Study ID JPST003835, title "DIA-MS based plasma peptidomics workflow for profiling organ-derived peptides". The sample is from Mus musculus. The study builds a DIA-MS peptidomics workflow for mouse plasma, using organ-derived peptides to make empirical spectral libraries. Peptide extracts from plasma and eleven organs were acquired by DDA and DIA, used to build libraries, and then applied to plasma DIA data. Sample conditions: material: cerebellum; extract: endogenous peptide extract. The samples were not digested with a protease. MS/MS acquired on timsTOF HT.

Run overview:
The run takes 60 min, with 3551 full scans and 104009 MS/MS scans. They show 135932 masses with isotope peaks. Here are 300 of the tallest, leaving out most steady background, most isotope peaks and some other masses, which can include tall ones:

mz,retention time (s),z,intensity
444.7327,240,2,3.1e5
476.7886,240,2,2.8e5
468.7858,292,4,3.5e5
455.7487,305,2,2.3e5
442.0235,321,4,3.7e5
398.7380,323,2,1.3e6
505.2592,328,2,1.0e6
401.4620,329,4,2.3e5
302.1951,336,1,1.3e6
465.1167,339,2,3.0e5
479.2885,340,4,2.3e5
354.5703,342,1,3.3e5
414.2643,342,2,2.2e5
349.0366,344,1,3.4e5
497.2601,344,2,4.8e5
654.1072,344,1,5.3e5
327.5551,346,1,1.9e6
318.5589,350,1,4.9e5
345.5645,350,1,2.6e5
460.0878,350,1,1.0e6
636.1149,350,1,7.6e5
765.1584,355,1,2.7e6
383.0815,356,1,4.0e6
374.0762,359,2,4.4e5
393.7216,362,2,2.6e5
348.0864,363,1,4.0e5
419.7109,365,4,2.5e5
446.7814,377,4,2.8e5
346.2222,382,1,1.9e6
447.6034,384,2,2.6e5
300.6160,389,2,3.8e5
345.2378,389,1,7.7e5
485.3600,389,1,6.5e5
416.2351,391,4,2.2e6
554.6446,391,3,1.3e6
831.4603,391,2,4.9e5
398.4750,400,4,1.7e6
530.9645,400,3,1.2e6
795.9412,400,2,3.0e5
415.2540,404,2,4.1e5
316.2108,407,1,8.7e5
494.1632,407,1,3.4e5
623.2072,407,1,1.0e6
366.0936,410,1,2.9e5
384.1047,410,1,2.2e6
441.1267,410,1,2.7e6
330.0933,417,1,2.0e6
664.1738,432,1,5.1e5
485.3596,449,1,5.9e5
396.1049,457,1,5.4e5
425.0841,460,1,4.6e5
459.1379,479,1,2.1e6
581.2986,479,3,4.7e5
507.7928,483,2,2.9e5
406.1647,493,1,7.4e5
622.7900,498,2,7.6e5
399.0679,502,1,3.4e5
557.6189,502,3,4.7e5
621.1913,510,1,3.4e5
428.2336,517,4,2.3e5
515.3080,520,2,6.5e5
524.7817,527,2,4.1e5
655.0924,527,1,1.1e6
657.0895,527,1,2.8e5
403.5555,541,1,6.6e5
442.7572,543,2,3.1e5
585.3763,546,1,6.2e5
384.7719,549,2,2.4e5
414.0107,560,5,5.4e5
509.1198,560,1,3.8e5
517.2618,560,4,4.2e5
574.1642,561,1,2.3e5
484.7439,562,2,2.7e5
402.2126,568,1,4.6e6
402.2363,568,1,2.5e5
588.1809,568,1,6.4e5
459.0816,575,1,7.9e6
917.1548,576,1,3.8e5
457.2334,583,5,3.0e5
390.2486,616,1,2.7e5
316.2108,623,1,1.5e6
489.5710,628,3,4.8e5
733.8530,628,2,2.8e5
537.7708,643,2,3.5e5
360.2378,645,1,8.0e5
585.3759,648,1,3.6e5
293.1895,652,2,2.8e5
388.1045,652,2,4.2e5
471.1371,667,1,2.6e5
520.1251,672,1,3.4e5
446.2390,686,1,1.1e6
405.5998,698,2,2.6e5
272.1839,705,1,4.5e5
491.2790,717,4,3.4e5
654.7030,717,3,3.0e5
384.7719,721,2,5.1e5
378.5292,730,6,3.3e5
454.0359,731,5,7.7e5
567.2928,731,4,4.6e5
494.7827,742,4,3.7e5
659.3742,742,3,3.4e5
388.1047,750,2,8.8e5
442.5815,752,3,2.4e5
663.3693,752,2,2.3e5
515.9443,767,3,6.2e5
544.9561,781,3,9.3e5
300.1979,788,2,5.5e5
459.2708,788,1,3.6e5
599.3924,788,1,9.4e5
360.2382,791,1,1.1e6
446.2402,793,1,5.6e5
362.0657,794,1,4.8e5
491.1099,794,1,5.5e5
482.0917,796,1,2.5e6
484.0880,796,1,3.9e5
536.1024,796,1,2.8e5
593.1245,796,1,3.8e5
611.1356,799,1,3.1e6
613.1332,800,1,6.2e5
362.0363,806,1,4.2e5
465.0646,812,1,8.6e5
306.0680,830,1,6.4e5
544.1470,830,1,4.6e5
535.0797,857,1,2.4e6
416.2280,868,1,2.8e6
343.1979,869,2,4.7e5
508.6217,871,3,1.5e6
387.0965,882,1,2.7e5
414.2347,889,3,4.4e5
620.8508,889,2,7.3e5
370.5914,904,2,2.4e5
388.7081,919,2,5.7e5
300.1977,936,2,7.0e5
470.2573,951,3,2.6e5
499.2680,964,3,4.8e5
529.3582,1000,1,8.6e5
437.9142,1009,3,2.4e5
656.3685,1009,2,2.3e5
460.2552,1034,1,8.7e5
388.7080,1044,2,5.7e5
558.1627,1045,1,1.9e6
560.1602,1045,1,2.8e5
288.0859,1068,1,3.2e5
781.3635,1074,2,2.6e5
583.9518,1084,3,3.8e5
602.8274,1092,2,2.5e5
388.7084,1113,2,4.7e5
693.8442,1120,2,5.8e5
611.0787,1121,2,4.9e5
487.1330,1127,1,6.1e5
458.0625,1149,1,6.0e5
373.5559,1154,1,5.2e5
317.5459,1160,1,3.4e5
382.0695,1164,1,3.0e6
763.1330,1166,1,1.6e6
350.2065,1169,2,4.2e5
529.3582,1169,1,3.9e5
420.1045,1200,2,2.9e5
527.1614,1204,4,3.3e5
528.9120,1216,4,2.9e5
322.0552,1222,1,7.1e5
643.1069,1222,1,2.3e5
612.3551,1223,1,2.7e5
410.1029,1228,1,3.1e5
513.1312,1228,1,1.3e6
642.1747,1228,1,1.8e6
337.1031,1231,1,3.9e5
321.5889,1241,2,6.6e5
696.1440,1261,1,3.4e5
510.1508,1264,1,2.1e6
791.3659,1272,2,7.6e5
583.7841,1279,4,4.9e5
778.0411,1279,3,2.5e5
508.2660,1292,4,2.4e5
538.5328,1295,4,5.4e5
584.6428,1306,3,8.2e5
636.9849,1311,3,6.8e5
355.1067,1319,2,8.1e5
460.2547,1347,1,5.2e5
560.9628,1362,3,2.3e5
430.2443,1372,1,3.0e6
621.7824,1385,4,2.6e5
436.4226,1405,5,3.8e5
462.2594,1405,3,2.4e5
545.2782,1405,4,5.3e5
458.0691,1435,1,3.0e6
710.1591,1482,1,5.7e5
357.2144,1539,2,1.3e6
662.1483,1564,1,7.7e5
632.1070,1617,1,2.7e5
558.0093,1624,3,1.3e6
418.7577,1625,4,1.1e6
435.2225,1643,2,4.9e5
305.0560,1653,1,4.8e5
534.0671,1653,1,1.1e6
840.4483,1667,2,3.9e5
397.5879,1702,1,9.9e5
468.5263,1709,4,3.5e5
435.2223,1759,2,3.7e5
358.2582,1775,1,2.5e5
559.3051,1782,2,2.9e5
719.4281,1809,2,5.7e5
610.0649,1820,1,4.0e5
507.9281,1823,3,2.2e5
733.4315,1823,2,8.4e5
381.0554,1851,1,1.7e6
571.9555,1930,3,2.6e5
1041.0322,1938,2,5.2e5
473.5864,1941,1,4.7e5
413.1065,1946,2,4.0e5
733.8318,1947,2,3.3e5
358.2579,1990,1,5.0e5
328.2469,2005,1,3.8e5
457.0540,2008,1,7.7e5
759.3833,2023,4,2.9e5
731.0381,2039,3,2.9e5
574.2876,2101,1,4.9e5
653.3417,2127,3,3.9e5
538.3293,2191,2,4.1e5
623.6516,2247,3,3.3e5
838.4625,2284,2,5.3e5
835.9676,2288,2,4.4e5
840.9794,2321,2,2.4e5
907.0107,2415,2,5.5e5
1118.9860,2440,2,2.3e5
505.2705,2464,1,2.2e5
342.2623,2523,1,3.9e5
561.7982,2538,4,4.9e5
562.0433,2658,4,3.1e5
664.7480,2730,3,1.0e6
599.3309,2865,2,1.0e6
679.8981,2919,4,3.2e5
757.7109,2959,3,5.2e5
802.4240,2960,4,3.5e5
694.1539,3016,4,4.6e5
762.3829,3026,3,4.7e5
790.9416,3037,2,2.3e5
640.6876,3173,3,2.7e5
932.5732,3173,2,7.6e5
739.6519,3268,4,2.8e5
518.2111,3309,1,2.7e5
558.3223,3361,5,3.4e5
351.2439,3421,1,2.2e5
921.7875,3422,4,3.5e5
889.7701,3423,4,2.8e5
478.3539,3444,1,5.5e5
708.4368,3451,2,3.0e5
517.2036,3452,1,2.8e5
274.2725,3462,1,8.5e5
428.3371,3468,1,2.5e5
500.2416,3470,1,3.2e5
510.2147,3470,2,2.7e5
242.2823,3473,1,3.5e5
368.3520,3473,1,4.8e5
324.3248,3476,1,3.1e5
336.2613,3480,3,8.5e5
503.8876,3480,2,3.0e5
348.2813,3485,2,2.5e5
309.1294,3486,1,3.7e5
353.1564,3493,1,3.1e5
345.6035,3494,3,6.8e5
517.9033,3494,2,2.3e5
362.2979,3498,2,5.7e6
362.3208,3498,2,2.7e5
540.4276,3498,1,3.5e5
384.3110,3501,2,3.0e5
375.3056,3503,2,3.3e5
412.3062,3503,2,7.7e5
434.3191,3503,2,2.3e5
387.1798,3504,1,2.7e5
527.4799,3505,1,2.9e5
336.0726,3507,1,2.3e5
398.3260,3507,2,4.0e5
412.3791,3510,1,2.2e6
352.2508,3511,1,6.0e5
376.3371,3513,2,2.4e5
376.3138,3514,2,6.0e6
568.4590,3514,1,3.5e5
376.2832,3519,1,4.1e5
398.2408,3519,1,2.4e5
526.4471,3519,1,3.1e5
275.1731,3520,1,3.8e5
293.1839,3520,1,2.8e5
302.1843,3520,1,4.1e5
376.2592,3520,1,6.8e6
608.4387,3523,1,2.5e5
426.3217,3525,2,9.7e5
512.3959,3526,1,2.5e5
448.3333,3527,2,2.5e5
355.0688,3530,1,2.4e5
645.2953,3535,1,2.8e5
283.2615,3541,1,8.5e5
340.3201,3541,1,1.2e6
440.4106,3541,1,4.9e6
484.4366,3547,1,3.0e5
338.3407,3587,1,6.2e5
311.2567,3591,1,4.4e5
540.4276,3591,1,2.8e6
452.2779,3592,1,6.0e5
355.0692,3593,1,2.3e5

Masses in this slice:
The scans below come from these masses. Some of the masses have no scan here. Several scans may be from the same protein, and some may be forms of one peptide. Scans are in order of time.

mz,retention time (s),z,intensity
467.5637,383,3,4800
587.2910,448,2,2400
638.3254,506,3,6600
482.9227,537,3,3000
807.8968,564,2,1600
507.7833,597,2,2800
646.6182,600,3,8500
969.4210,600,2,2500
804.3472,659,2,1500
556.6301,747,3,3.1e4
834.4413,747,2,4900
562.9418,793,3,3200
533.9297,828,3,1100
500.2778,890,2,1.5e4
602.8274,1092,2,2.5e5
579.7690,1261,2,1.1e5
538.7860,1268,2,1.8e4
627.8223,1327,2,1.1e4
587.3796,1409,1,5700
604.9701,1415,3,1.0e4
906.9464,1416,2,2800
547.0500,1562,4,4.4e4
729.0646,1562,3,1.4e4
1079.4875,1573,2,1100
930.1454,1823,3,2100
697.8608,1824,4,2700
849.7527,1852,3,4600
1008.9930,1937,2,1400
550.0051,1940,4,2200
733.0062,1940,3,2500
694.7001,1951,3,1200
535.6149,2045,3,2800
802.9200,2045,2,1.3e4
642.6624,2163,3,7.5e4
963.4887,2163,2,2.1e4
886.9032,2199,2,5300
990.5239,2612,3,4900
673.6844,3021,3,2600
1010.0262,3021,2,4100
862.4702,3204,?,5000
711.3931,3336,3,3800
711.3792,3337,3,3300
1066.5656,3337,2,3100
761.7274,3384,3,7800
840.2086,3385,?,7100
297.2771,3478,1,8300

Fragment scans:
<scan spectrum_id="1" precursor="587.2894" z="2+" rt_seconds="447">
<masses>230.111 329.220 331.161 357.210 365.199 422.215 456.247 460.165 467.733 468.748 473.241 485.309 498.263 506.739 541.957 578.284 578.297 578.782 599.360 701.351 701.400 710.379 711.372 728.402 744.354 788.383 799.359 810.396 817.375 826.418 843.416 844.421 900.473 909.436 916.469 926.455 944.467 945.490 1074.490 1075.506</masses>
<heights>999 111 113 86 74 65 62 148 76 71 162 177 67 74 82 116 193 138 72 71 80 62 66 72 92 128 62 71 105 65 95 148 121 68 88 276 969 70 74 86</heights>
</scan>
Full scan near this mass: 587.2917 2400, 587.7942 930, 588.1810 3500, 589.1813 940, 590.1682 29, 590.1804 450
Interpretation: VGSLKNEDTPN - 0.99
Protein: Secretogranin-2 (Scg2, Q03517)
Annotated peaks:
m/z 230.111: y2+
m/z 331.161: y3+
m/z 817.375: y7+
m/z 1074.490: y10+
m/z 357.210: b4+
m/z 485.309: b5+
m/z 599.360: b6+
m/z 728.402: b7+
m/z 843.416: b8+
m/z 422.215: b8++
m/z 944.467: b9+
m/z 799.359: y7-H2O+
m/z 710.379: b7-H2O+
m/z 711.372: b7-NH3+
m/z 926.455: b9-H2O+
m/z 329.220: a4+
m/z 916.469: a9+
m/z 578.284: parent-H2O++
m/z 578.782: parent-NH3++
m/z 460.165: internal NEDT

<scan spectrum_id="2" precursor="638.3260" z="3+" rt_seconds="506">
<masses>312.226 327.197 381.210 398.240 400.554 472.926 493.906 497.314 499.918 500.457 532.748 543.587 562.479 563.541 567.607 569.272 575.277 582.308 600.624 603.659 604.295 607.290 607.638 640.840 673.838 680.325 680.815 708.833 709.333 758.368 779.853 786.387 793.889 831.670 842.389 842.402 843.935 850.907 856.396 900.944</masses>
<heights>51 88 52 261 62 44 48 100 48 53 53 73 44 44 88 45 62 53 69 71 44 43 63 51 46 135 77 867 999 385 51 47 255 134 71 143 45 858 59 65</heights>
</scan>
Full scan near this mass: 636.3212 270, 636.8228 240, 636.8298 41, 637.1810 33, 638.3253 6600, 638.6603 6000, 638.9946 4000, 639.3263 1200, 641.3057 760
Interpretation: LVNAVGSGRSQSGPNGDRAA - 0.90
Protein: Secretogranin-2 (Scg2, Q03517)
Annotated peaks:
m/z 680.325: y14++
m/z 708.833: y15++
m/z 758.368: y16++
m/z 793.889: y17++
m/z 850.907: y18++
m/z 567.607: y18+++
m/z 398.240: b4+
m/z 497.314: b5+
m/z 842.389: y18-NH3++
m/z 381.210: b4-NH3+
m/z 709.333: y15++ isotope

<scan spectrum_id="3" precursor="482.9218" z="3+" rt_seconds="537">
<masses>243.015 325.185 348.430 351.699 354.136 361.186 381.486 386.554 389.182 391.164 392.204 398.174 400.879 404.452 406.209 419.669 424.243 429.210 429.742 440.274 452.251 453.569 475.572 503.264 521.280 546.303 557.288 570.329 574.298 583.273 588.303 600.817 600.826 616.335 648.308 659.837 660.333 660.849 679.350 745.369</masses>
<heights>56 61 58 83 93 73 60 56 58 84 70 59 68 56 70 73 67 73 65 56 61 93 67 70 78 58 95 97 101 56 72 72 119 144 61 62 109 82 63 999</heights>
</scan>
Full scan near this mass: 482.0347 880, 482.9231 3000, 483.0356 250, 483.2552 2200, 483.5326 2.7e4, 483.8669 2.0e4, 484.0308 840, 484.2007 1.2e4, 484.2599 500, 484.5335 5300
Interpretation: KGGYPKAPGRGMVE - 0.90
Protein: Secretogranin-2 (Scg2, Q03517)
Annotated peaks:
m/z 648.308: y6+
m/z 745.369: y7+
m/z 521.280: y10++
m/z 659.837: y13++
m/z 406.209: b4+
m/z 503.264: b5+
m/z 351.699: b7++
m/z 600.817: b12++
m/z 389.182: b4-NH3+

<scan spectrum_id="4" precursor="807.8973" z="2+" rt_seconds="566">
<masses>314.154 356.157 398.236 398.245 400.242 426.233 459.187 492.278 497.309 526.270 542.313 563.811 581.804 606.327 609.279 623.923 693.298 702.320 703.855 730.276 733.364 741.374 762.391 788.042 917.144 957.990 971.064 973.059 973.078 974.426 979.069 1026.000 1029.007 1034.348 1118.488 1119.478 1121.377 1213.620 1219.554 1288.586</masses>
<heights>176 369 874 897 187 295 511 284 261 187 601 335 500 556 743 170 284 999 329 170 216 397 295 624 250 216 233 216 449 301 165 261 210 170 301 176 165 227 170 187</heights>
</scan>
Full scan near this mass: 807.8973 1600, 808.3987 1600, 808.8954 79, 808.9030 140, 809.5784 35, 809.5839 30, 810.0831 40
Relative to scan 2, this peptide measures about 298.18 Da lighter. Recurring here: that scan's b4+ and b5+. Moved by the same mass, divided by the ion's charge: that scan's y16++ to 609.279 (y13++ here).
Interpretation: LVNAVGSGRSQSGPNGD - 0.90
Protein: Secretogranin-2 (Scg2, Q03517)
Annotated peaks:
m/z 459.187: y5+
m/z 974.426: y10+
m/z 1118.488: y12+
m/z 609.279: y13++
m/z 1288.586: y14+
m/z 398.236: b4+
m/z 497.309: b5+
m/z 1213.620: b13+
m/z 741.374: b16++
m/z 693.298: y15-NH3++
m/z 703.855: b15-H2O++
m/z 356.157: internal SGPN

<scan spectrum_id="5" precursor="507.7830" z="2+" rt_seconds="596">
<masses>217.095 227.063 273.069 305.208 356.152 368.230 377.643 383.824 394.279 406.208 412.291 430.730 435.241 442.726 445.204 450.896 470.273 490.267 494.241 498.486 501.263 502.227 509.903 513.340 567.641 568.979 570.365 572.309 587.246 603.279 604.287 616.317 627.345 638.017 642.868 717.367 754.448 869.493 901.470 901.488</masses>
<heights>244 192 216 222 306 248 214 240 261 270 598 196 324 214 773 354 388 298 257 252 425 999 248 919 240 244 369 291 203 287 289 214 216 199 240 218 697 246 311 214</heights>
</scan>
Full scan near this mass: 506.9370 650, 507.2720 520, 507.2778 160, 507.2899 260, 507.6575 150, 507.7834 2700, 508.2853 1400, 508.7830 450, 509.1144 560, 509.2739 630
Interpretation: LGKLTGPSNQ - 0.99
Protein: Secretogranin-2 (Scg2, Q03517)
Annotated peaks:
m/z 445.204: y4+
m/z 502.227: y5+
m/z 603.279: y6+
m/z 901.470: y9+
m/z 412.291: b4+
m/z 513.340: b5+
m/z 570.365: b6+
m/z 754.448: b8+
m/z 442.726: y9-NH3++
m/z 394.279: b4-H2O+

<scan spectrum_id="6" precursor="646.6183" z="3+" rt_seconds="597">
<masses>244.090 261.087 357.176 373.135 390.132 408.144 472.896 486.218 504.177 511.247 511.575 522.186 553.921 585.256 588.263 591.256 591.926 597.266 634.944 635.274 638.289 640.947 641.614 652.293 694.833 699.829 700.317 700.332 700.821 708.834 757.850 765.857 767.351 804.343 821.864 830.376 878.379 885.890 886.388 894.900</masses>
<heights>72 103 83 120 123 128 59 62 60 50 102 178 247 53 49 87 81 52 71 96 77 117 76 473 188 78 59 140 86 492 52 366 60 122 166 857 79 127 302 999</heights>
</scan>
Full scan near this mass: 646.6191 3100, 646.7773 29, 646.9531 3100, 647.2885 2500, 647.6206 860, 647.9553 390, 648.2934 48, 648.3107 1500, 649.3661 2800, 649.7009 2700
Interpretation: DSKENTEKNEQINEEM - 0.90
Protein: Secretogranin-2 (Scg2, Q03517)
Annotated peaks:
m/z 408.144: y3+
m/z 522.186: y4+
m/z 635.274: y5+
m/z 804.343: b7+
m/z 588.263: b10++
m/z 652.293: b11++
m/z 708.834: b12++
m/z 765.857: b13++
m/z 830.376: b14++
m/z 894.900: b15++
m/z 390.132: y3-H2O+
m/z 504.177: y4-H2O+
m/z 699.829: b12-H2O++
m/z 700.317: b12-NH3++
m/z 821.864: b14-NH3++
m/z 885.890: b15-H2O++
m/z 886.388: b15-NH3++
m/z 640.947: parent-NH3+++
m/z 357.176: internal INE
m/z 373.135: internal NEE
m/z 486.218: internal INEE
m/z 700.821: b12-NH3++ isotope

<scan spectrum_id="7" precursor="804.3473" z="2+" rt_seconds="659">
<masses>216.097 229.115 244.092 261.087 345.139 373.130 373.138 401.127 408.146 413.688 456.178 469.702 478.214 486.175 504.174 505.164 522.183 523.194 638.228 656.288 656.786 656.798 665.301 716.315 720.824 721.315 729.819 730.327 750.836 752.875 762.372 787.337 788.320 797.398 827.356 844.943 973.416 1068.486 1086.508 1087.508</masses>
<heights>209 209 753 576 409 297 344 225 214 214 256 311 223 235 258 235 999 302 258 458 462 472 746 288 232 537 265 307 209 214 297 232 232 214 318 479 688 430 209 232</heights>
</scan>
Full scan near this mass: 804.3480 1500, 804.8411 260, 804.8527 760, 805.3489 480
Against scan 6, this peptide measures about 330.15 Da lighter. Recurring here: that scan's y3+ and y4+. Moved by the same mass, divided by the ion's charge: that scan's b14++ to 665.301 (b11++ here), b15++ to 729.819 (b12++ here).
Interpretation: ENTEKNEQINEEM - 0.99
Protein: Secretogranin-2 (Scg2, Q03517)
Annotated peaks:
m/z 408.146: y3+
m/z 522.183: y4+
m/z 244.092: b2+
m/z 345.139: b3+
m/z 716.315: b6+
m/z 973.416: b8+
m/z 1086.508: b9+
m/z 665.301: b11++
m/z 729.819: b12++
m/z 261.087: y2-H2O+
m/z 504.174: y4-H2O+
m/z 505.164: y4-NH3+
m/z 456.178: b4-H2O+
m/z 827.356: b7-H2O+
m/z 478.214: b8-H2O++
m/z 1068.486: b9-H2O+
m/z 656.288: b11-H2O++
m/z 656.786: b11-NH3++
m/z 720.824: b12-H2O++
m/z 721.315: b12-NH3++
m/z 216.097: a2+
m/z 730.327: b12++ isotope
m/z 1087.508: b9+ isotope

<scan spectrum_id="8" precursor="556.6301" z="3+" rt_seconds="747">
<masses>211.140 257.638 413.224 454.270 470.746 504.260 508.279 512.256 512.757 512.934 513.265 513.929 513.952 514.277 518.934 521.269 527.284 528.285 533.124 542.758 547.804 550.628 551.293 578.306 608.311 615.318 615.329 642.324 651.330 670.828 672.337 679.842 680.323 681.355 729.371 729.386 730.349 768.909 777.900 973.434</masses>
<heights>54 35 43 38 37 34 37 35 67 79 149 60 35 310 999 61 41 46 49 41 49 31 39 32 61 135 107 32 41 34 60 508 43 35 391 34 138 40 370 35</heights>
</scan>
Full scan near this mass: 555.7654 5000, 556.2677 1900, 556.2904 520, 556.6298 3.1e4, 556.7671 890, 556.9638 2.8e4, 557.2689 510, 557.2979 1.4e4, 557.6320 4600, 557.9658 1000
Interpretation: IPVGSLKNEDTPNRQ - 0.99
Protein: Secretogranin-2 (Scg2, Q03517)
Annotated peaks:
m/z 514.277: y4+
m/z 257.638: y4++
m/z 615.318: y5+
m/z 730.349: y6+
m/z 973.434: y8+
m/z 651.330: y11++
m/z 679.842: y12++
m/z 729.371: y13++
m/z 777.900: y14++
m/z 518.934: y14+++
m/z 211.140: b2+
m/z 454.270: b5+
m/z 527.284: b10++
m/z 542.758: y9-NH3++
m/z 642.324: y11-H2O++
m/z 670.828: y12-H2O++
m/z 550.628: parent-H2O+++

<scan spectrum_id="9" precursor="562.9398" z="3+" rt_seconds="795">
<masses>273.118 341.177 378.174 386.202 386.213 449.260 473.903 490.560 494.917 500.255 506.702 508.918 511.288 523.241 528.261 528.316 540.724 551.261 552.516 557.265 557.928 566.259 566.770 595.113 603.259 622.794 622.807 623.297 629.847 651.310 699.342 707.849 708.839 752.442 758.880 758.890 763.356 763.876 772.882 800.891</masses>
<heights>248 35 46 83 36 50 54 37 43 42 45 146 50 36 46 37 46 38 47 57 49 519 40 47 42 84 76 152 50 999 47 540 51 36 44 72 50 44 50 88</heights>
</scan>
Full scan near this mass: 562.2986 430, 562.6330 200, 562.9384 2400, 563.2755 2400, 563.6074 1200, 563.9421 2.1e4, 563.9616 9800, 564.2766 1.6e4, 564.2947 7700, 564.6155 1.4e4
Interpretation: SGQLGLPDEENRRES - 0.90
Protein: Secretogranin-2 (Scg2, Q03517)
Annotated peaks:
m/z 566.259: y9++
m/z 622.794: y10++
m/z 651.310: y11++
m/z 707.849: y12++
m/z 273.118: b3+
m/z 386.202: b4+
m/z 699.342: y12-NH3++
m/z 763.356: y13-NH3++
m/z 557.265: parent-NH3+++

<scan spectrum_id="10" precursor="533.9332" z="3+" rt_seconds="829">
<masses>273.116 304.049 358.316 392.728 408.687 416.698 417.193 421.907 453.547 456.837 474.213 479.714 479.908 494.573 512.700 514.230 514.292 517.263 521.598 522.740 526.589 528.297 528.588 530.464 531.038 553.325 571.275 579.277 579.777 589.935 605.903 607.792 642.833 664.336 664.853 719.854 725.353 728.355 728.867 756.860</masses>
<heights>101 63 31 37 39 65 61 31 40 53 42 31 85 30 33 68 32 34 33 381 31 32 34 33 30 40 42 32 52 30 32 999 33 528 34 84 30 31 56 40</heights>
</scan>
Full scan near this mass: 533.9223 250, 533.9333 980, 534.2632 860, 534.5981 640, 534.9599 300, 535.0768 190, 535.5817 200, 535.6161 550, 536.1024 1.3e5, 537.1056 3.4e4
Against scan 9, the neutral mass is about 87.02 Da lighter. Shared peaks include that scan's b3+. Moved by the same mass, divided by the ion's charge: that scan's y9++ to 522.740 (y8++ here), y10++ to 579.277 (y9++ here), y11++ to 607.792 (y10++ here), y12++ to 664.336 (y11++ here).
Interpretation: SGQLGLPDEENRRE - 0.99
Protein: Secretogranin-2 (Scg2, Q03517)
Annotated peaks:
m/z 416.698: y6++
m/z 474.213: y7++
m/z 522.740: y8++
m/z 579.277: y9++
m/z 607.792: y10++
m/z 664.336: y11++
m/z 728.355: y12++
m/z 756.860: y13++
m/z 273.116: b3+
m/z 514.230: y8-NH3++
m/z 719.854: y12-NH3++

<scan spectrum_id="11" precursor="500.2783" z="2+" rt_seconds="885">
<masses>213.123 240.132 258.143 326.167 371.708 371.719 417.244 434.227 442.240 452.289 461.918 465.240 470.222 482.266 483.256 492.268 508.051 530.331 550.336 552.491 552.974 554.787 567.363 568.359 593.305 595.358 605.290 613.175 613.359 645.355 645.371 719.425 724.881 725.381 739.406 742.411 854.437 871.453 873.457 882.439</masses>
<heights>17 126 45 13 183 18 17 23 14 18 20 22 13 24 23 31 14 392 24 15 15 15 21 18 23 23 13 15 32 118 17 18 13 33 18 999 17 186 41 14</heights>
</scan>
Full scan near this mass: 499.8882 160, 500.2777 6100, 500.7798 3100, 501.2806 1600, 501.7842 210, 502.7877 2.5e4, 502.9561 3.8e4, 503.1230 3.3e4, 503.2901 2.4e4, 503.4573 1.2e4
Interpretation: KEPDLRLE - 0.99
Protein: Secretogranin-2 (Scg2, Q03517)
Annotated peaks:
m/z 417.244: y3+
m/z 530.331: y4+
m/z 645.355: y5+
m/z 742.411: y6+
m/z 371.708: y6++
m/z 871.453: y7+
m/z 258.143: b2+
m/z 470.222: b4+
m/z 739.406: b6+
m/z 725.381: y6-NH3+
m/z 240.132: b2-H2O+
m/z 595.358: internal PDLRL

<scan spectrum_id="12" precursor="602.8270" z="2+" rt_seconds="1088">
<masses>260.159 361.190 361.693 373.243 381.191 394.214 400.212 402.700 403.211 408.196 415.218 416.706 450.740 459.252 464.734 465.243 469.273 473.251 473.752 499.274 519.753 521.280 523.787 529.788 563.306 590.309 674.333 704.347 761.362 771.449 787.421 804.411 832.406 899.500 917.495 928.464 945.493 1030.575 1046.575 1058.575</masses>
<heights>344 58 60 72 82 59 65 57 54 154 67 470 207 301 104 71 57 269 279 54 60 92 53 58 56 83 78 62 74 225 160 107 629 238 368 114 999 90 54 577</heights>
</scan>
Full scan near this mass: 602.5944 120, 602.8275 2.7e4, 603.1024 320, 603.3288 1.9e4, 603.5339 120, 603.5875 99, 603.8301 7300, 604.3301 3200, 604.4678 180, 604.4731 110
Interpretation: ASFQRNQLLQ - 0.99
Protein: Secretogranin-2 (Scg2, Q03517)
Annotated peaks:
m/z 260.159: y2+
m/z 373.243: y3+
m/z 771.449: y6+
m/z 899.500: y7+
m/z 1046.575: y8+
m/z 523.787: y8++
m/z 590.309: b5+
m/z 704.347: b6+
m/z 832.406: b7+
m/z 416.706: b7++
m/z 945.493: b8+
m/z 473.251: b8++
m/z 1058.575: b9+
m/z 529.788: b9++
m/z 408.196: b7-NH3++
m/z 928.464: b8-NH3+
m/z 464.734: b8-NH3++
m/z 521.280: b9-NH3++
m/z 804.411: a7+
m/z 917.495: a8+
m/z 1030.575: a9+
m/z 473.752: b8++ isotope

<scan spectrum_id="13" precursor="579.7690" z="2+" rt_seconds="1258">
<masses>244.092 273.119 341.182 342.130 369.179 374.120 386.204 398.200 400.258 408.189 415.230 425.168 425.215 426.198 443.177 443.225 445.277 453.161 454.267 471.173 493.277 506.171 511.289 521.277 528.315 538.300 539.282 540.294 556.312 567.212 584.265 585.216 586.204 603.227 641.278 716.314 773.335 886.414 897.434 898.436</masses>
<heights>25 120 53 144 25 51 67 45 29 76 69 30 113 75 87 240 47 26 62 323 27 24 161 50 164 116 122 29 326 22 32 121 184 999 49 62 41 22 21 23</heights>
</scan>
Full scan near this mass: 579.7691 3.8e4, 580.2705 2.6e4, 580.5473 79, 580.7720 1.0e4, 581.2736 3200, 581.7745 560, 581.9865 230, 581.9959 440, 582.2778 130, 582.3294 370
Interpretation: SGQLGLPDEEN - 0.99
Protein: Secretogranin-2 (Scg2, Q03517)
Annotated peaks:
m/z 506.171: y4+
m/z 603.227: y5+
m/z 716.314: y6+
m/z 773.335: y7+
m/z 886.414: y8+
m/z 273.119: b3+
m/z 386.204: b4+
m/z 443.225: b5+
m/z 556.312: b6+
m/z 897.434: b9+
m/z 244.092: y2-H2O+
m/z 374.120: y3-NH3+
m/z 585.216: y5-H2O+
m/z 586.204: y5-NH3+
m/z 369.179: b4-NH3+
m/z 425.215: b5-H2O+
m/z 426.198: b5-NH3+
m/z 538.300: b6-H2O+
m/z 539.282: b6-NH3+
m/z 415.230: a5+
m/z 528.315: a6+
m/z 342.130: internal PDE
m/z 471.173: internal PDEE
m/z 898.436: b9+ isotope

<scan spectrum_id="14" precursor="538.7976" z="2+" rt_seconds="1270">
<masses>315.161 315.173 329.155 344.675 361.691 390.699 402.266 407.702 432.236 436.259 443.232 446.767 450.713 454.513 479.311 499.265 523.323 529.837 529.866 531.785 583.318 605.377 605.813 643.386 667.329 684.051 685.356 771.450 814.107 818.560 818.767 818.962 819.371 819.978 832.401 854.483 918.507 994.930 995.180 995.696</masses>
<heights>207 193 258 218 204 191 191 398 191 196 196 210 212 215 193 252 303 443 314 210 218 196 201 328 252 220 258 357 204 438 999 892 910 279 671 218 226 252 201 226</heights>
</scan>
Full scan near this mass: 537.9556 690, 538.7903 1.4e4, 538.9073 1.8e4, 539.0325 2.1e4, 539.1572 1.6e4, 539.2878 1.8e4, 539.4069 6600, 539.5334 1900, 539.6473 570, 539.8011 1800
Compared with scan 12, this peptide measures about 128.06 Da lighter. Shared peaks include that scan's b7+. Shifted by that mass: that scan's y6+ to 643.386 (y5+ here), y7+ to 771.450 (y6+ here), y8+ to 918.507 (y7+ here).
Interpretation: ASFQRNQLL - 0.98
Protein: Secretogranin-2 (Scg2, Q03517)
Annotated peaks:
m/z 643.386: y5+
m/z 771.450: y6+
m/z 918.507: y7+
m/z 832.401: b7+
m/z 407.702: b7-H2O++

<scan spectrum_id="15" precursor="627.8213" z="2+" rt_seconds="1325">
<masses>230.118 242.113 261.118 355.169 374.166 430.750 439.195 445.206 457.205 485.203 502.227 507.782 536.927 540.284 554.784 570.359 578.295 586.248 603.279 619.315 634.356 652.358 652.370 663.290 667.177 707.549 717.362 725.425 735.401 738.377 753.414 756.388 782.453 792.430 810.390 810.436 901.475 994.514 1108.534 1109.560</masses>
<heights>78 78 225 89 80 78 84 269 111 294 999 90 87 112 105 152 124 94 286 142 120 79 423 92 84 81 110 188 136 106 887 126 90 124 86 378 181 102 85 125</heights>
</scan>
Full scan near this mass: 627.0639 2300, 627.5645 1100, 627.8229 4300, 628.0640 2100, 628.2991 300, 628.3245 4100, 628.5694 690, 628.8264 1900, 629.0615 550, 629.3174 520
Relative to scan 5, this peptide measures about 240.08 Da heavier. The peaks in common include that scan's y4+, y5+, y6+ and y9+. Shifted by that mass: that scan's b4+ to 652.370 (b6+ here), b5+ to 753.414 (b7+ here), b6+ to 810.436 (b8+ here), b8+ to 994.514 (b10+ here).
Interpretation: [Gln->pyro-Glu]-QELGKLTGPSNQ - 0.99
Protein: Secretogranin-2 (Scg2, Q03517)
Annotated peaks:
m/z 261.118: y2+
m/z 445.206: y4+
m/z 502.227: y5+
m/z 603.279: y6+
m/z 901.475: y9+
m/z 507.782: y10++
m/z 652.370: b6+
m/z 753.414: b7+
m/z 810.436: b8+
m/z 994.514: b10+
m/z 554.784: b11++
m/z 485.203: y5-NH3+
m/z 586.248: y6-NH3+
m/z 634.356: b6-H2O+
m/z 735.401: b7-H2O+
m/z 792.430: b8-H2O+
m/z 725.425: a7+
m/z 619.315: parent-NH3++
m/z 242.113: internal GPS

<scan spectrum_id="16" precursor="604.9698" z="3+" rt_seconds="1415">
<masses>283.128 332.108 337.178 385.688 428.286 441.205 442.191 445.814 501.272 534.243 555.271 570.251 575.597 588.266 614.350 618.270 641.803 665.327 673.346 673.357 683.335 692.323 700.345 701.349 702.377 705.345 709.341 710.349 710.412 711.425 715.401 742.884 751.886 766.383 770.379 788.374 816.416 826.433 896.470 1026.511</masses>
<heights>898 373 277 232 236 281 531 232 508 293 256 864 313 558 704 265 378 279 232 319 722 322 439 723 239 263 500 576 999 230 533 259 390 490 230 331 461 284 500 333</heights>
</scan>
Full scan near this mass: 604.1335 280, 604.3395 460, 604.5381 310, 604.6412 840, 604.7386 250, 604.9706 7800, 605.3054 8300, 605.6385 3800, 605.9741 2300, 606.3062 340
Interpretation: ESKDQLSEDASKVITY - 0.99
Protein: Secretogranin-2 (Scg2, Q03517)
Annotated peaks:
m/z 283.128: y2+
m/z 710.412: y6+
m/z 896.470: y8+
m/z 588.266: b5+
m/z 701.349: b6+
m/z 788.374: b7+
m/z 709.341: b13++
m/z 816.416: b15++
m/z 442.191: b4-H2O+
m/z 570.251: b5-H2O+
m/z 683.335: b6-H2O+
m/z 770.379: b7-H2O+
m/z 385.688: b7-H2O++
m/z 700.345: b13-H2O++
m/z 673.357: a6+
m/z 332.108: internal SED
m/z 428.286: internal SKVI

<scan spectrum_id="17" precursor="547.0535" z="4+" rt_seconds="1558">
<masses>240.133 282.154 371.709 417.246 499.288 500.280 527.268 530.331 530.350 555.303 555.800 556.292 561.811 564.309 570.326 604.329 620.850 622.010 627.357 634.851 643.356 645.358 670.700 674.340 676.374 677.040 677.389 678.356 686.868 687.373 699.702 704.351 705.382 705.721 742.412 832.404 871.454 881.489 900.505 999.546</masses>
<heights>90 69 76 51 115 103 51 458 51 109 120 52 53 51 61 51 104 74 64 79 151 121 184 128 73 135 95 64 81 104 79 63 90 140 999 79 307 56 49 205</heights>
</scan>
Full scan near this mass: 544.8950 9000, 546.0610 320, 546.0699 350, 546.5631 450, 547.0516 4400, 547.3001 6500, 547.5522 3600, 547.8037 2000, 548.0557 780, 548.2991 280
Against scan 11, the neutral mass is about 1185.64 Da heavier. The peaks in common include that scan's y3+, y4+, y5+, y6+, y6++ and y7+.
Interpretation: ASFQRNQLLQKEPDLRLE - 0.90
Protein: Secretogranin-2 (Scg2, Q03517)
Annotated peaks:
m/z 417.246: y3+
m/z 530.331: y4+
m/z 645.358: y5+
m/z 742.412: y6+
m/z 371.709: y6++
m/z 871.454: y7+
m/z 999.546: y8+
m/z 500.280: y8++
m/z 564.309: y9++
m/z 620.850: y10++
m/z 677.389: y11++
m/z 627.357: y15+++
m/z 676.374: y16+++
m/z 705.382: y17+++
m/z 704.351: b6+
m/z 832.404: b7+
m/z 555.303: y9-H2O++
m/z 555.800: y9-NH3++
m/z 499.288: internal LQKE
m/z 527.268: internal QRNQ
m/z 705.721: y17+++ isotope

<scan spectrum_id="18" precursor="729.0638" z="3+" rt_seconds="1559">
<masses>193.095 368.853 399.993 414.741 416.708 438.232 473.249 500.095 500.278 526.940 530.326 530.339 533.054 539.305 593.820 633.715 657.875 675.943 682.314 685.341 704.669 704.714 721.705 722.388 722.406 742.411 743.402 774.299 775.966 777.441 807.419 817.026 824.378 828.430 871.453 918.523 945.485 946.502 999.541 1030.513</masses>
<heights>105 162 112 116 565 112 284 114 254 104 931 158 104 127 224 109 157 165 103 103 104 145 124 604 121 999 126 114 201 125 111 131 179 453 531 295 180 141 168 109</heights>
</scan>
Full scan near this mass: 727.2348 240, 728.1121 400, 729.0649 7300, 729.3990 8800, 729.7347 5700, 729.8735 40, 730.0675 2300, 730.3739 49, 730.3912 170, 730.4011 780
The same neutral mass as scan 17, in a different charge state and at about the same time. The peaks in common include that scan's y4+, y6+, y7+, y8+ and y8++.
Interpretation: ASFQRNQLLQKEPDLRLE - 0.90
Protein: Secretogranin-2 (Scg2, Q03517)
Annotated peaks:
m/z 530.326: y4+
m/z 742.411: y6+
m/z 871.453: y7+
m/z 999.541: y8+
m/z 500.278: y8++
m/z 416.708: b7++
m/z 945.485: b8+
m/z 473.249: b8++
m/z 593.820: b10++
m/z 657.875: b11++
m/z 722.388: b12++
m/z 828.430: b14++

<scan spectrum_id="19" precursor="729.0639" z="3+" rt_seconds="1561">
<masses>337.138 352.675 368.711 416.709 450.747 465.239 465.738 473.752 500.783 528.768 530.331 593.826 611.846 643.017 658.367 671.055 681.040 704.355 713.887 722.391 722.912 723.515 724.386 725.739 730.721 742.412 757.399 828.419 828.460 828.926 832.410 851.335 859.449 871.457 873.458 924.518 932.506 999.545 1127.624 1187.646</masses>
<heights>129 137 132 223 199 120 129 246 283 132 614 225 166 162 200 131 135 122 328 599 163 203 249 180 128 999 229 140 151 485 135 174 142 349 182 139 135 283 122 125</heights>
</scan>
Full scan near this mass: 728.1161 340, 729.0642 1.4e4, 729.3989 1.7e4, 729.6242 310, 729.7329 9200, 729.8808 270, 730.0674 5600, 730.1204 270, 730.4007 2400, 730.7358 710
Same precursor as scan 18 and at about the same time. Shared peaks include scan 18's b7++, b10++, b12++, b14++, y4+, y6+, y7+ and y8+.
Interpretation: ASFQRNQLLQKEPDLRLE - 0.90
Protein: Secretogranin-2 (Scg2, Q03517)
Annotated peaks:
m/z 530.331: y4+
m/z 742.412: y6+
m/z 871.457: y7+
m/z 999.545: y8+
m/z 1127.624: y9+
m/z 704.355: b6+
m/z 352.675: b6++
m/z 832.410: b7+
m/z 416.709: b7++
m/z 593.826: b10++
m/z 722.391: b12++
m/z 828.419: b14++
m/z 724.386: y6-H2O+
m/z 611.846: y10-H2O++
m/z 713.887: b12-NH3++

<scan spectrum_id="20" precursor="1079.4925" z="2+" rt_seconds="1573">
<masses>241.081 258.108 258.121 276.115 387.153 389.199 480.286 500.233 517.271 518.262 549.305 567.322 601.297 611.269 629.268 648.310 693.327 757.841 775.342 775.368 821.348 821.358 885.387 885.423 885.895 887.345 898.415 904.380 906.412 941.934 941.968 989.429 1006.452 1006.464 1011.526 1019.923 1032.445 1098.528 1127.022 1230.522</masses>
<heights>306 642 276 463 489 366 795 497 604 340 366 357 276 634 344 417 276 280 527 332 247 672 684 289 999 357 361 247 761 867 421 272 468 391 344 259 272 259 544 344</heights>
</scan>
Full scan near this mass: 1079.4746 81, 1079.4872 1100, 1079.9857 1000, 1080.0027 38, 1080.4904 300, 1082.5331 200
Interpretation: VPSPVSSEDDLQEEEQLEQ - 0.99
Protein: Secretogranin-2 (Scg2, Q03517)
Annotated peaks:
m/z 276.115: y2+
m/z 389.199: y3+
m/z 517.271: y4+
m/z 775.342: y6+
m/z 904.380: y7+
m/z 1032.445: y8+
m/z 480.286: b5+
m/z 567.322: b6+
m/z 898.415: b9+
m/z 258.108: y2-H2O+
m/z 500.233: y4-NH3+
m/z 629.268: y5-NH3+
m/z 887.345: y7-NH3+
m/z 549.305: b6-H2O+
m/z 387.153: internal QEE

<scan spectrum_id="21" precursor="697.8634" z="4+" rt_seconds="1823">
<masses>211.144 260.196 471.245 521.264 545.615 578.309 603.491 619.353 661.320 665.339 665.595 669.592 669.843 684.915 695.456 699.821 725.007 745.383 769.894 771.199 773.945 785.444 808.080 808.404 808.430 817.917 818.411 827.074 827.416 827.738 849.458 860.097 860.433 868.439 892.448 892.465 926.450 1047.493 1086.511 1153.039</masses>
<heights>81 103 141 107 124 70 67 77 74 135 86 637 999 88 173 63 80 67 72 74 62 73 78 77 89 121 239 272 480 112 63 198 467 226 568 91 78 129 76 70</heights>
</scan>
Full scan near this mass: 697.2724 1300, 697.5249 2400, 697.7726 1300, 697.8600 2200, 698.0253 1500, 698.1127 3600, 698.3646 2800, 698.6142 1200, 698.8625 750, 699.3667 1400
Compared with scan 8, the neutral mass is about 1120.56 Da heavier. The peaks in common include scan 8's b2+. Shifted by that mass, divided by the ion's charge: scan 8's y4++ to 817.917 (y13++ here), y14+++ to 892.448 (y23+++ here).
Interpretation: IPVGSLKNEDTPNRQYLDEDMLLK - 0.90
Protein: Secretogranin-2 (Scg2, Q03517)
Annotated peaks:
m/z 260.196: y2+
m/z 619.353: y5+
m/z 817.917: y13++
m/z 545.615: y13+++
m/z 868.439: y14++
m/z 1047.493: y17++
m/z 808.080: y20+++
m/z 827.074: y21+++
m/z 860.097: y22+++
m/z 892.448: y23+++
m/z 669.592: y23++++
m/z 211.144: b2+
m/z 695.456: b7+
m/z 669.843: y23++++ isotope
m/z 827.416: y21+++ isotope
m/z 860.433: y22+++ isotope

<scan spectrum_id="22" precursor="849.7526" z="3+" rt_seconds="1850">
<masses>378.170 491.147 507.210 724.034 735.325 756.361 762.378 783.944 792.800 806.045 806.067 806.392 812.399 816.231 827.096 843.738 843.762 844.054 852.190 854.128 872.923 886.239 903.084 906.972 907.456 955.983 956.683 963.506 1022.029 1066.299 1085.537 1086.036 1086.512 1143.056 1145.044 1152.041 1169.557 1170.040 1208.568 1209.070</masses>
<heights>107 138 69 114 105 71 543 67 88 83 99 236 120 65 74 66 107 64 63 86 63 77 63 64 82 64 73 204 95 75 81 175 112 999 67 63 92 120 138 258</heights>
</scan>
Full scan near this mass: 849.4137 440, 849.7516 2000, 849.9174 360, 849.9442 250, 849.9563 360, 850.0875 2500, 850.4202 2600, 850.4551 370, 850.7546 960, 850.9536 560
Interpretation: IPVGSLKNEDTPNRQYLDEDML - 0.90
Protein: Secretogranin-2 (Scg2, Q03517)
Annotated peaks:
m/z 378.170: y3+
m/z 507.210: y4+
m/z 735.325: y6+
m/z 906.972: b16++
m/z 963.506: b17++
m/z 1085.537: b19++
m/z 1143.056: b20++
m/z 1208.568: b21++
m/z 1209.070: y21-NH3++
m/z 843.738: parent-H2O+++
m/z 491.147: internal DEDM
m/z 1086.036: b19++ isotope

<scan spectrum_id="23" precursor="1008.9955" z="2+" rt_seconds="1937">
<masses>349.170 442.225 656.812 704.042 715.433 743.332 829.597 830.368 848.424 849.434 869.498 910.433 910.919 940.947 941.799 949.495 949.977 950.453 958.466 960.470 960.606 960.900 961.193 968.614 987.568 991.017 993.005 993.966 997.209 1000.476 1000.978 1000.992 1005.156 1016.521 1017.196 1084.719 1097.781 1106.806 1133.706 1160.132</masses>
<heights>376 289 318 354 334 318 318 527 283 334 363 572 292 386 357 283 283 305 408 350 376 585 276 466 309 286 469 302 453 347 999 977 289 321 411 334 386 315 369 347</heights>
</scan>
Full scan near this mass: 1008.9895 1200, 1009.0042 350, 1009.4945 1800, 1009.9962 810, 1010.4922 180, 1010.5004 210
Interpretation: VVGGEDWSPIEEKIETQT - 0.90
Protein: Secretogranin-2 (Scg2, Q03517)
Annotated peaks:
m/z 349.170: y3+
m/z 848.424: y7+
m/z 442.225: b5+
m/z 743.332: b7+
m/z 830.368: b8+
m/z 960.470: y8-NH3+
m/z 950.453: y17-H2O++
m/z 940.947: b17-NH3++
m/z 1000.476: parent-NH3++

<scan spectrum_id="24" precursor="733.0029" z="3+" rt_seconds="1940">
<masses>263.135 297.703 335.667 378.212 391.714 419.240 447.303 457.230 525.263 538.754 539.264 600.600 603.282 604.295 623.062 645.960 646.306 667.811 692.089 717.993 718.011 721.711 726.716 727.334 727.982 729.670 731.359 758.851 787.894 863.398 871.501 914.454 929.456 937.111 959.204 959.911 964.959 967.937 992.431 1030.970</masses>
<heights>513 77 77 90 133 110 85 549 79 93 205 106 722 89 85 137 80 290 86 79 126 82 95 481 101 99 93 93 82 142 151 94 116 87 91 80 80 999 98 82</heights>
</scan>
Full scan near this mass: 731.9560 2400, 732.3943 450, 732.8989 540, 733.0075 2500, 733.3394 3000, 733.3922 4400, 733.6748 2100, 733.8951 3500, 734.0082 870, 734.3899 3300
Interpretation: HMRFPLMYEENSRENPF - 0.90
Protein: Secretogranin-2 (Scg2, Q03517)
Annotated peaks:
m/z 263.135: y2+
m/z 863.398: y7+
m/z 992.431: y8+
m/z 964.959: y15++
m/z 391.714: b6++
m/z 457.230: b7++
m/z 538.754: b8++
m/z 603.282: b9++
m/z 667.811: b10++
m/z 967.937: b15++
m/z 731.359: y6-H2O+
m/z 727.334: parent-NH3+++

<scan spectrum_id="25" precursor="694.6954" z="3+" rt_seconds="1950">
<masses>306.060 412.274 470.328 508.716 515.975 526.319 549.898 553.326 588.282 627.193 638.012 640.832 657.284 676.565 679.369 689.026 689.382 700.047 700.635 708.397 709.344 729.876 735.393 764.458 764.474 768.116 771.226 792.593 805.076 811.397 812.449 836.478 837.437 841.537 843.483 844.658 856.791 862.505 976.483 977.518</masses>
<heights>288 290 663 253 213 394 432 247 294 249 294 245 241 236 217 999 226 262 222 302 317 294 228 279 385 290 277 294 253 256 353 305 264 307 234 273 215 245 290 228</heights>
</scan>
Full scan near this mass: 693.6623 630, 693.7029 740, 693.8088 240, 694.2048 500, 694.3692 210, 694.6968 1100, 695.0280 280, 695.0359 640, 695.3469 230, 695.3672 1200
Interpretation: ESKDQLSEDASKVITYLR - 0.60
Protein: Secretogranin-2 (Scg2, Q03517), if the peptide is right
Annotated peaks:
m/z 764.474: y6+
m/z 709.344: b13++
m/z 689.026: parent-NH3+++

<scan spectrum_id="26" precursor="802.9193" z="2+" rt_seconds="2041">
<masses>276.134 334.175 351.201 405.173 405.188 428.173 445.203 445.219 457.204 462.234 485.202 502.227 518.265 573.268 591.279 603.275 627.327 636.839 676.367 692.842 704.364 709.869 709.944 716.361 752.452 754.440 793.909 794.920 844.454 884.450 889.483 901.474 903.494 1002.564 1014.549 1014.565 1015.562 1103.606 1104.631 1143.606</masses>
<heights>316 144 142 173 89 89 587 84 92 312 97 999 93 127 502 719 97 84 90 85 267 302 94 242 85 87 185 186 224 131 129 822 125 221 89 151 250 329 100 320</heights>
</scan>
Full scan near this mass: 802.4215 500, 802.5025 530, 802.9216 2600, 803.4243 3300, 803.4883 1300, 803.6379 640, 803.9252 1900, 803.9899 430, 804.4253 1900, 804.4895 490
Relative to scan 5, the neutral mass is about 590.27 Da heavier. The peaks in common include that scan's y4+, y5+, y6+ and y9+. Shifted by that mass: scan 5's b4+ to 1002.564 (b9+ here), b5+ to 1103.606 (b10+ here).
Interpretation: SVFQELGKLTGPSNQ - 0.99
Protein: Secretogranin-2 (Scg2, Q03517)
Annotated peaks:
m/z 445.203: y4+
m/z 502.227: y5+
m/z 603.275: y6+
m/z 716.361: y7+
m/z 844.454: y8+
m/z 901.474: y9+
m/z 1014.565: y10+
m/z 1143.606: y11+
m/z 709.869: y13++
m/z 334.175: b3+
m/z 462.234: b4+
m/z 591.279: b5+
m/z 704.364: b6+
m/z 889.483: b8+
m/z 1002.564: b9+
m/z 1103.606: b10+
m/z 428.173: y4-NH3+
m/z 485.202: y5-NH3+
m/z 884.450: y9-NH3+
m/z 627.327: y12-H2O++
m/z 573.268: b5-H2O+
m/z 676.367: a6+
m/z 793.909: parent-H2O++
m/z 276.134: internal FQ
m/z 518.265: internal FQEL

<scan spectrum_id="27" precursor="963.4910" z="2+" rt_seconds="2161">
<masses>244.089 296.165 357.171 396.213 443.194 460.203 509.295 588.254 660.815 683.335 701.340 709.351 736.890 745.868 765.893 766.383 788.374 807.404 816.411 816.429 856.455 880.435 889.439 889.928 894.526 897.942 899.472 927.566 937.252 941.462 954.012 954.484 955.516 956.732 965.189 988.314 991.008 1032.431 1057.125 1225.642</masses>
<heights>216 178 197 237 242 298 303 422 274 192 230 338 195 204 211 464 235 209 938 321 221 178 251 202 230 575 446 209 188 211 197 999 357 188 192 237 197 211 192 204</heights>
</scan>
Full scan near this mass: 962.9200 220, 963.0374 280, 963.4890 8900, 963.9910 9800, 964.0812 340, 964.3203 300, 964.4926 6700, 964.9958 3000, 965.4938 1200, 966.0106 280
Against scan 16, this peptide measures about 113.08 Da heavier. Recurring here: scan 16's b5+, b6+, b7+, b13++ and b15++. Shifted by that mass: scan 16's y2+ to 396.213 (y3+ here).
Interpretation: ESKDQLSEDASKVITYL - 0.99
Protein: Secretogranin-2 (Scg2, Q03517)
Annotated peaks:
m/z 396.213: y3+
m/z 509.295: y4+
m/z 894.526: y8+
m/z 1225.642: y11+
m/z 460.203: b4+
m/z 588.254: b5+
m/z 701.340: b6+
m/z 788.374: b7+
m/z 1032.431: b9+
m/z 709.351: b13++
m/z 765.893: b14++
m/z 816.411: b15++
m/z 897.942: b16++
m/z 683.335: b6-H2O+
m/z 807.404: b15-H2O++
m/z 889.439: b16-NH3++
m/z 954.484: parent-H2O++

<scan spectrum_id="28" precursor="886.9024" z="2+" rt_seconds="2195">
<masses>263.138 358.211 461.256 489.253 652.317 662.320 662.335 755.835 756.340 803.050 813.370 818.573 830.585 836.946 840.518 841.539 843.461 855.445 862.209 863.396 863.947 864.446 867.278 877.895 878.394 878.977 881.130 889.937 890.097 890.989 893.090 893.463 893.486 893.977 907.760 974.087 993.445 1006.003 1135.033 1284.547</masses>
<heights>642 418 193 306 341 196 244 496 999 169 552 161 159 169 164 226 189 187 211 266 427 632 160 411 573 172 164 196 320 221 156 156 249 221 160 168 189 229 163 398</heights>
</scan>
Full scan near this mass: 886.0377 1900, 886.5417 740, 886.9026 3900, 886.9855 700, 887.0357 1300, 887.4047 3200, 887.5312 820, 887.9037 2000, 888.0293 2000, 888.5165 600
Relative to scan 24, the neutral mass is about 424.20 Da lighter. Recurring here: that scan's y2+ and y7+. Shifted by that mass, divided by the ion's charge: that scan's b15++ to 755.835 (b12++ here).
Interpretation: FPLMYEENSRENPF - 0.99
Protein: Secretogranin-2 (Scg2, Q03517)
Annotated peaks:
m/z 263.138: y2+
m/z 662.320: y5+
m/z 863.396: y7+
m/z 1284.547: y10+
m/z 813.370: y13++
m/z 358.211: b3+
m/z 489.253: b4+
m/z 652.317: b5+
m/z 755.835: b12++
m/z 756.340: y12-NH3++
m/z 461.256: a4+
m/z 877.895: parent-H2O++
m/z 878.394: parent-NH3++

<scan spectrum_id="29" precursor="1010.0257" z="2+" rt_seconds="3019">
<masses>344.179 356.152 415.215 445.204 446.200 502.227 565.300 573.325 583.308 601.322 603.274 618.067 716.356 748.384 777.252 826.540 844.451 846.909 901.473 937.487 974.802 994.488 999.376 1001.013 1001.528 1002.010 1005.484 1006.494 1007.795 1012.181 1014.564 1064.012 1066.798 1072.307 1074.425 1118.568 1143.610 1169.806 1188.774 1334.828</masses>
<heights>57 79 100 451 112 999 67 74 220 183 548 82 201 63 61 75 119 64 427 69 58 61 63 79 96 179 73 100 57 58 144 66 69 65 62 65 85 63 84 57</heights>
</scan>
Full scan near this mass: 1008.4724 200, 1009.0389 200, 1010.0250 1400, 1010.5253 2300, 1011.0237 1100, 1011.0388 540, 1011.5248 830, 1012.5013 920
Compared with scan 26, the neutral mass is about 414.21 Da heavier. Shared peaks include that scan's y4+, y5+, y6+, y7+, y8+, y9+, y10+ and y11+. Shifted by that mass: that scan's b3+ to 748.384 (b7+ here), b5+ to 1005.484 (b9+ here), b6+ to 1118.568 (b10+ here).
Interpretation: ATLESVFQELGKLTGPSNQ - 0.99
Protein: Secretogranin-2 (Scg2, Q03517)
Annotated peaks:
m/z 445.204: y4+
m/z 502.227: y5+
m/z 603.274: y6+
m/z 716.356: y7+
m/z 844.451: y8+
m/z 901.473: y9+
m/z 1014.564: y10+
m/z 1143.610: y11+
m/z 415.215: b4+
m/z 601.322: b6+
m/z 748.384: b7+
m/z 1005.484: b9+
m/z 1118.568: b10+
m/z 583.308: b6-H2O+
m/z 573.325: a6+
m/z 1001.013: parent-H2O++
m/z 1001.528: parent-NH3++
m/z 344.179: internal TLE

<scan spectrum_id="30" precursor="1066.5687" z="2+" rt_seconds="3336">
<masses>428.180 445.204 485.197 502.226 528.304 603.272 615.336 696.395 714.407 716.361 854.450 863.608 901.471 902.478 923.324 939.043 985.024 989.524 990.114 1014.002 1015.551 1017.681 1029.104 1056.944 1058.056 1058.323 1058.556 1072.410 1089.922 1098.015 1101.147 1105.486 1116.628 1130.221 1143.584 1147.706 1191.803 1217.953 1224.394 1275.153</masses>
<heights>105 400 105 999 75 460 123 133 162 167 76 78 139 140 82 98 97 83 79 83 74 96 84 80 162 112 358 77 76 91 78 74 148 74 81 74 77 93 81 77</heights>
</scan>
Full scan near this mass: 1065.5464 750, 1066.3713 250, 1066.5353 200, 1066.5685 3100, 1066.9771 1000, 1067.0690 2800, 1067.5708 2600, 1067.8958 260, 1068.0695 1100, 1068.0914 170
Relative to scan 29, this peptide measures about 113.09 Da heavier. The peaks in common include that scan's y4+, y5+, y6+, y7+ and y9+. Shifted by that mass: scan 29's b4+ to 528.304 (b5+ here), b6+ to 714.407 (b7+ here).
Interpretation: LATLESVFQELGKLTGPSNQ - 0.90
Protein: Secretogranin-2 (Scg2, Q03517)
Annotated peaks:
m/z 445.204: y4+
m/z 502.226: y5+
m/z 603.272: y6+
m/z 716.361: y7+
m/z 901.471: y9+
m/z 1143.584: y11+
m/z 528.304: b5+
m/z 615.336: b6+
m/z 714.407: b7+
m/z 989.524: b9+
m/z 428.180: y4-NH3+
m/z 485.197: y5-NH3+
m/z 696.395: b7-H2O+
m/z 985.024: b19-NH3++
m/z 1058.056: parent-NH3++
m/z 902.478: y9+ isotope
m/z 1058.556: parent-NH3++ isotope

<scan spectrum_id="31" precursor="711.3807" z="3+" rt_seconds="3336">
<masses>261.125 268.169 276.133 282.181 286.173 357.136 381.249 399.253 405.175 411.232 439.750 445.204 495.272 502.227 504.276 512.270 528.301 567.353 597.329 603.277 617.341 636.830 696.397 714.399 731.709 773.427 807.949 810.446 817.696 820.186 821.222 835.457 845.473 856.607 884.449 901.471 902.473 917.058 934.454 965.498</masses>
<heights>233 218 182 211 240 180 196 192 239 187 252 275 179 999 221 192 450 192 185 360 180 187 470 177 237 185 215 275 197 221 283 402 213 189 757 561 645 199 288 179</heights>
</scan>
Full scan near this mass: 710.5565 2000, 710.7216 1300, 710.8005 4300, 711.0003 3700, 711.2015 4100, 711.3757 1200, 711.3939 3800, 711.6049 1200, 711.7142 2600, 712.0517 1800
The same neutral mass as scan 30, in a different charge state and at about the same time. Recurring here: that scan's b5+, b7+, y4+, y5+, y6+ and y9+.
Interpretation: LATLESVFQELGKLTGPSNQ - 0.90
Protein: Secretogranin-2 (Scg2, Q03517)
Annotated peaks:
m/z 445.204: y4+
m/z 502.227: y5+
m/z 603.277: y6+
m/z 901.471: y9+
m/z 286.173: b3+
m/z 399.253: b4+
m/z 528.301: b5+
m/z 714.399: b7+
m/z 884.449: y9-NH3+
m/z 965.498: y18-H2O++
m/z 268.169: b3-H2O+
m/z 381.249: b4-H2O+
m/z 597.329: b6-H2O+
m/z 696.397: b7-H2O+
m/z 835.457: b16-H2O++
m/z 276.133: internal FQ
m/z 405.175: internal FQE
m/z 902.473: y9+ isotope

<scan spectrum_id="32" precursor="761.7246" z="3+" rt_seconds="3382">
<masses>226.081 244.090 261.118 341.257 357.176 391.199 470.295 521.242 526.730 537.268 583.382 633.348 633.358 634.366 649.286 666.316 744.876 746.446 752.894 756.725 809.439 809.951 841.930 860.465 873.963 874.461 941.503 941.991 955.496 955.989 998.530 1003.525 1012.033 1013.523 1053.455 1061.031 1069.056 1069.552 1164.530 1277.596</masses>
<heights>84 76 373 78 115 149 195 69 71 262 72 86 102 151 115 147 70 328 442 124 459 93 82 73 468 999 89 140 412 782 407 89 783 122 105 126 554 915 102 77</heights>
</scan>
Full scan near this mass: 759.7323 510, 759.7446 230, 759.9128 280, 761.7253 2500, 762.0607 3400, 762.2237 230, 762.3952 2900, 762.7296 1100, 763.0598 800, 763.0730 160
Interpretation: RQYLDEDMLLKVLEYLNQ - 0.90
Protein: Secretogranin-2 (Scg2, Q03517)
Annotated peaks:
m/z 261.118: y2+
m/z 537.268: y4+
m/z 666.316: y5+
m/z 1164.530: b9+
m/z 1277.596: b10+
m/z 752.894: b12++
m/z 809.439: b13++
m/z 873.963: b14++
m/z 955.496: b15++
m/z 1012.033: b16++
m/z 1069.056: b17++
m/z 244.090: y2-NH3+
m/z 357.176: y3-NH3+
m/z 649.286: y5-NH3+
m/z 860.465: y7-H2O+
m/z 1003.525: b16-NH3++
m/z 341.257: internal LKV
m/z 391.199: internal YLN
m/z 470.295: internal KVLE
m/z 955.989: b15++ isotope
m/z 1069.552: b17++ isotope

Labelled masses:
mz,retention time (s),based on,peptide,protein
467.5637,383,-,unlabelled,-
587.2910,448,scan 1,VGSLKNEDTPN,Scg2
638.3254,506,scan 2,LVNAVGSGRSQSGPNGDRAA,Scg2
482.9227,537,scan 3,KGGYPKAPGRGMVE,Scg2
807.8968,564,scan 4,LVNAVGSGRSQSGPNGD,Scg2
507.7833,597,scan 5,LGKLTGPSNQ,Scg2
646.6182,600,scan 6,DSKENTEKNEQINEEM,Scg2
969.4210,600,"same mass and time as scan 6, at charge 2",DSKENTEKNEQINEEM,Scg2
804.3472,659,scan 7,ENTEKNEQINEEM,Scg2
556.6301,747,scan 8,IPVGSLKNEDTPNRQ,Scg2
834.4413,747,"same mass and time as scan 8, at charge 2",IPVGSLKNEDTPNRQ,Scg2
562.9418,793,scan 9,SGQLGLPDEENRRES,Scg2
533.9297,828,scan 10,SGQLGLPDEENRRE,Scg2
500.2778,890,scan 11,KEPDLRLE,Scg2
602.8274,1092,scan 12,ASFQRNQLLQ,Scg2
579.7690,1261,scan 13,SGQLGLPDEEN,Scg2
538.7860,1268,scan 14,ASFQRNQLL,Scg2
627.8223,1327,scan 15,[Gln->pyro-Glu]-QELGKLTGPSNQ,Scg2
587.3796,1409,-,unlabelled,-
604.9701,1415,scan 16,ESKDQLSEDASKVITY,Scg2
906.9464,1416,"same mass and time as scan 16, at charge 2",ESKDQLSEDASKVITY,Scg2
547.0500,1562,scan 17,ASFQRNQLLQKEPDLRLE,Scg2
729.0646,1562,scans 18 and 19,ASFQRNQLLQKEPDLRLE,Scg2
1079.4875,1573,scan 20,VPSPVSSEDDLQEEEQLEQ,Scg2
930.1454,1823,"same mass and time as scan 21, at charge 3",IPVGSLKNEDTPNRQYLDEDMLLK,Scg2
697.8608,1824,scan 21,IPVGSLKNEDTPNRQYLDEDMLLK,Scg2
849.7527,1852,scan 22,IPVGSLKNEDTPNRQYLDEDML,Scg2
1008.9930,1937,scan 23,VVGGEDWSPIEEKIETQT,Scg2
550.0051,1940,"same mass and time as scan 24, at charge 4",HMRFPLMYEENSRENPF,Scg2
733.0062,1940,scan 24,HMRFPLMYEENSRENPF,Scg2
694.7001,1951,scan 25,ESKDQLSEDASKVITYLR (uncertain),"Scg2, if the peptide is right"
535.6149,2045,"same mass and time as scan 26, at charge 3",SVFQELGKLTGPSNQ,Scg2
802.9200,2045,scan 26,SVFQELGKLTGPSNQ,Scg2
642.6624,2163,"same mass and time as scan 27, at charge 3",ESKDQLSEDASKVITYL,Scg2
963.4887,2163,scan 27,ESKDQLSEDASKVITYL,Scg2
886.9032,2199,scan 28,FPLMYEENSRENPF,Scg2
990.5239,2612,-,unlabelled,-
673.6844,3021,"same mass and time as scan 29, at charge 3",ATLESVFQELGKLTGPSNQ,Scg2
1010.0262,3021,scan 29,ATLESVFQELGKLTGPSNQ,Scg2
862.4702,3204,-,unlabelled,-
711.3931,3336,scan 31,LATLESVFQELGKLTGPSNQ,Scg2
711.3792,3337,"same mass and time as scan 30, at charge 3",LATLESVFQELGKLTGPSNQ,Scg2
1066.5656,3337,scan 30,LATLESVFQELGKLTGPSNQ,Scg2
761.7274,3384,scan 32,RQYLDEDMLLKVLEYLNQ,Scg2
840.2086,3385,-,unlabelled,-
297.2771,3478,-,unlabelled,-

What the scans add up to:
- Scans 1, 2, 3, 4, 5, 6, 7, 8, 9, 10, 11, 12, 13, 14, 15, 16, 17, 18, 19, 20, 21, 22, 23, 24, 26, 27, 28, 29, 30, 31 and 32: 28 peptides of Secretogranin-2 (Scg2, Q03517). These scans cover residues 28-45, 165-181, 197-216, 246-263, 269-284, 287-316, 319-338, 414-427, 527-545 and 569-599 of its 617 residues. Scan 25 may belong here too.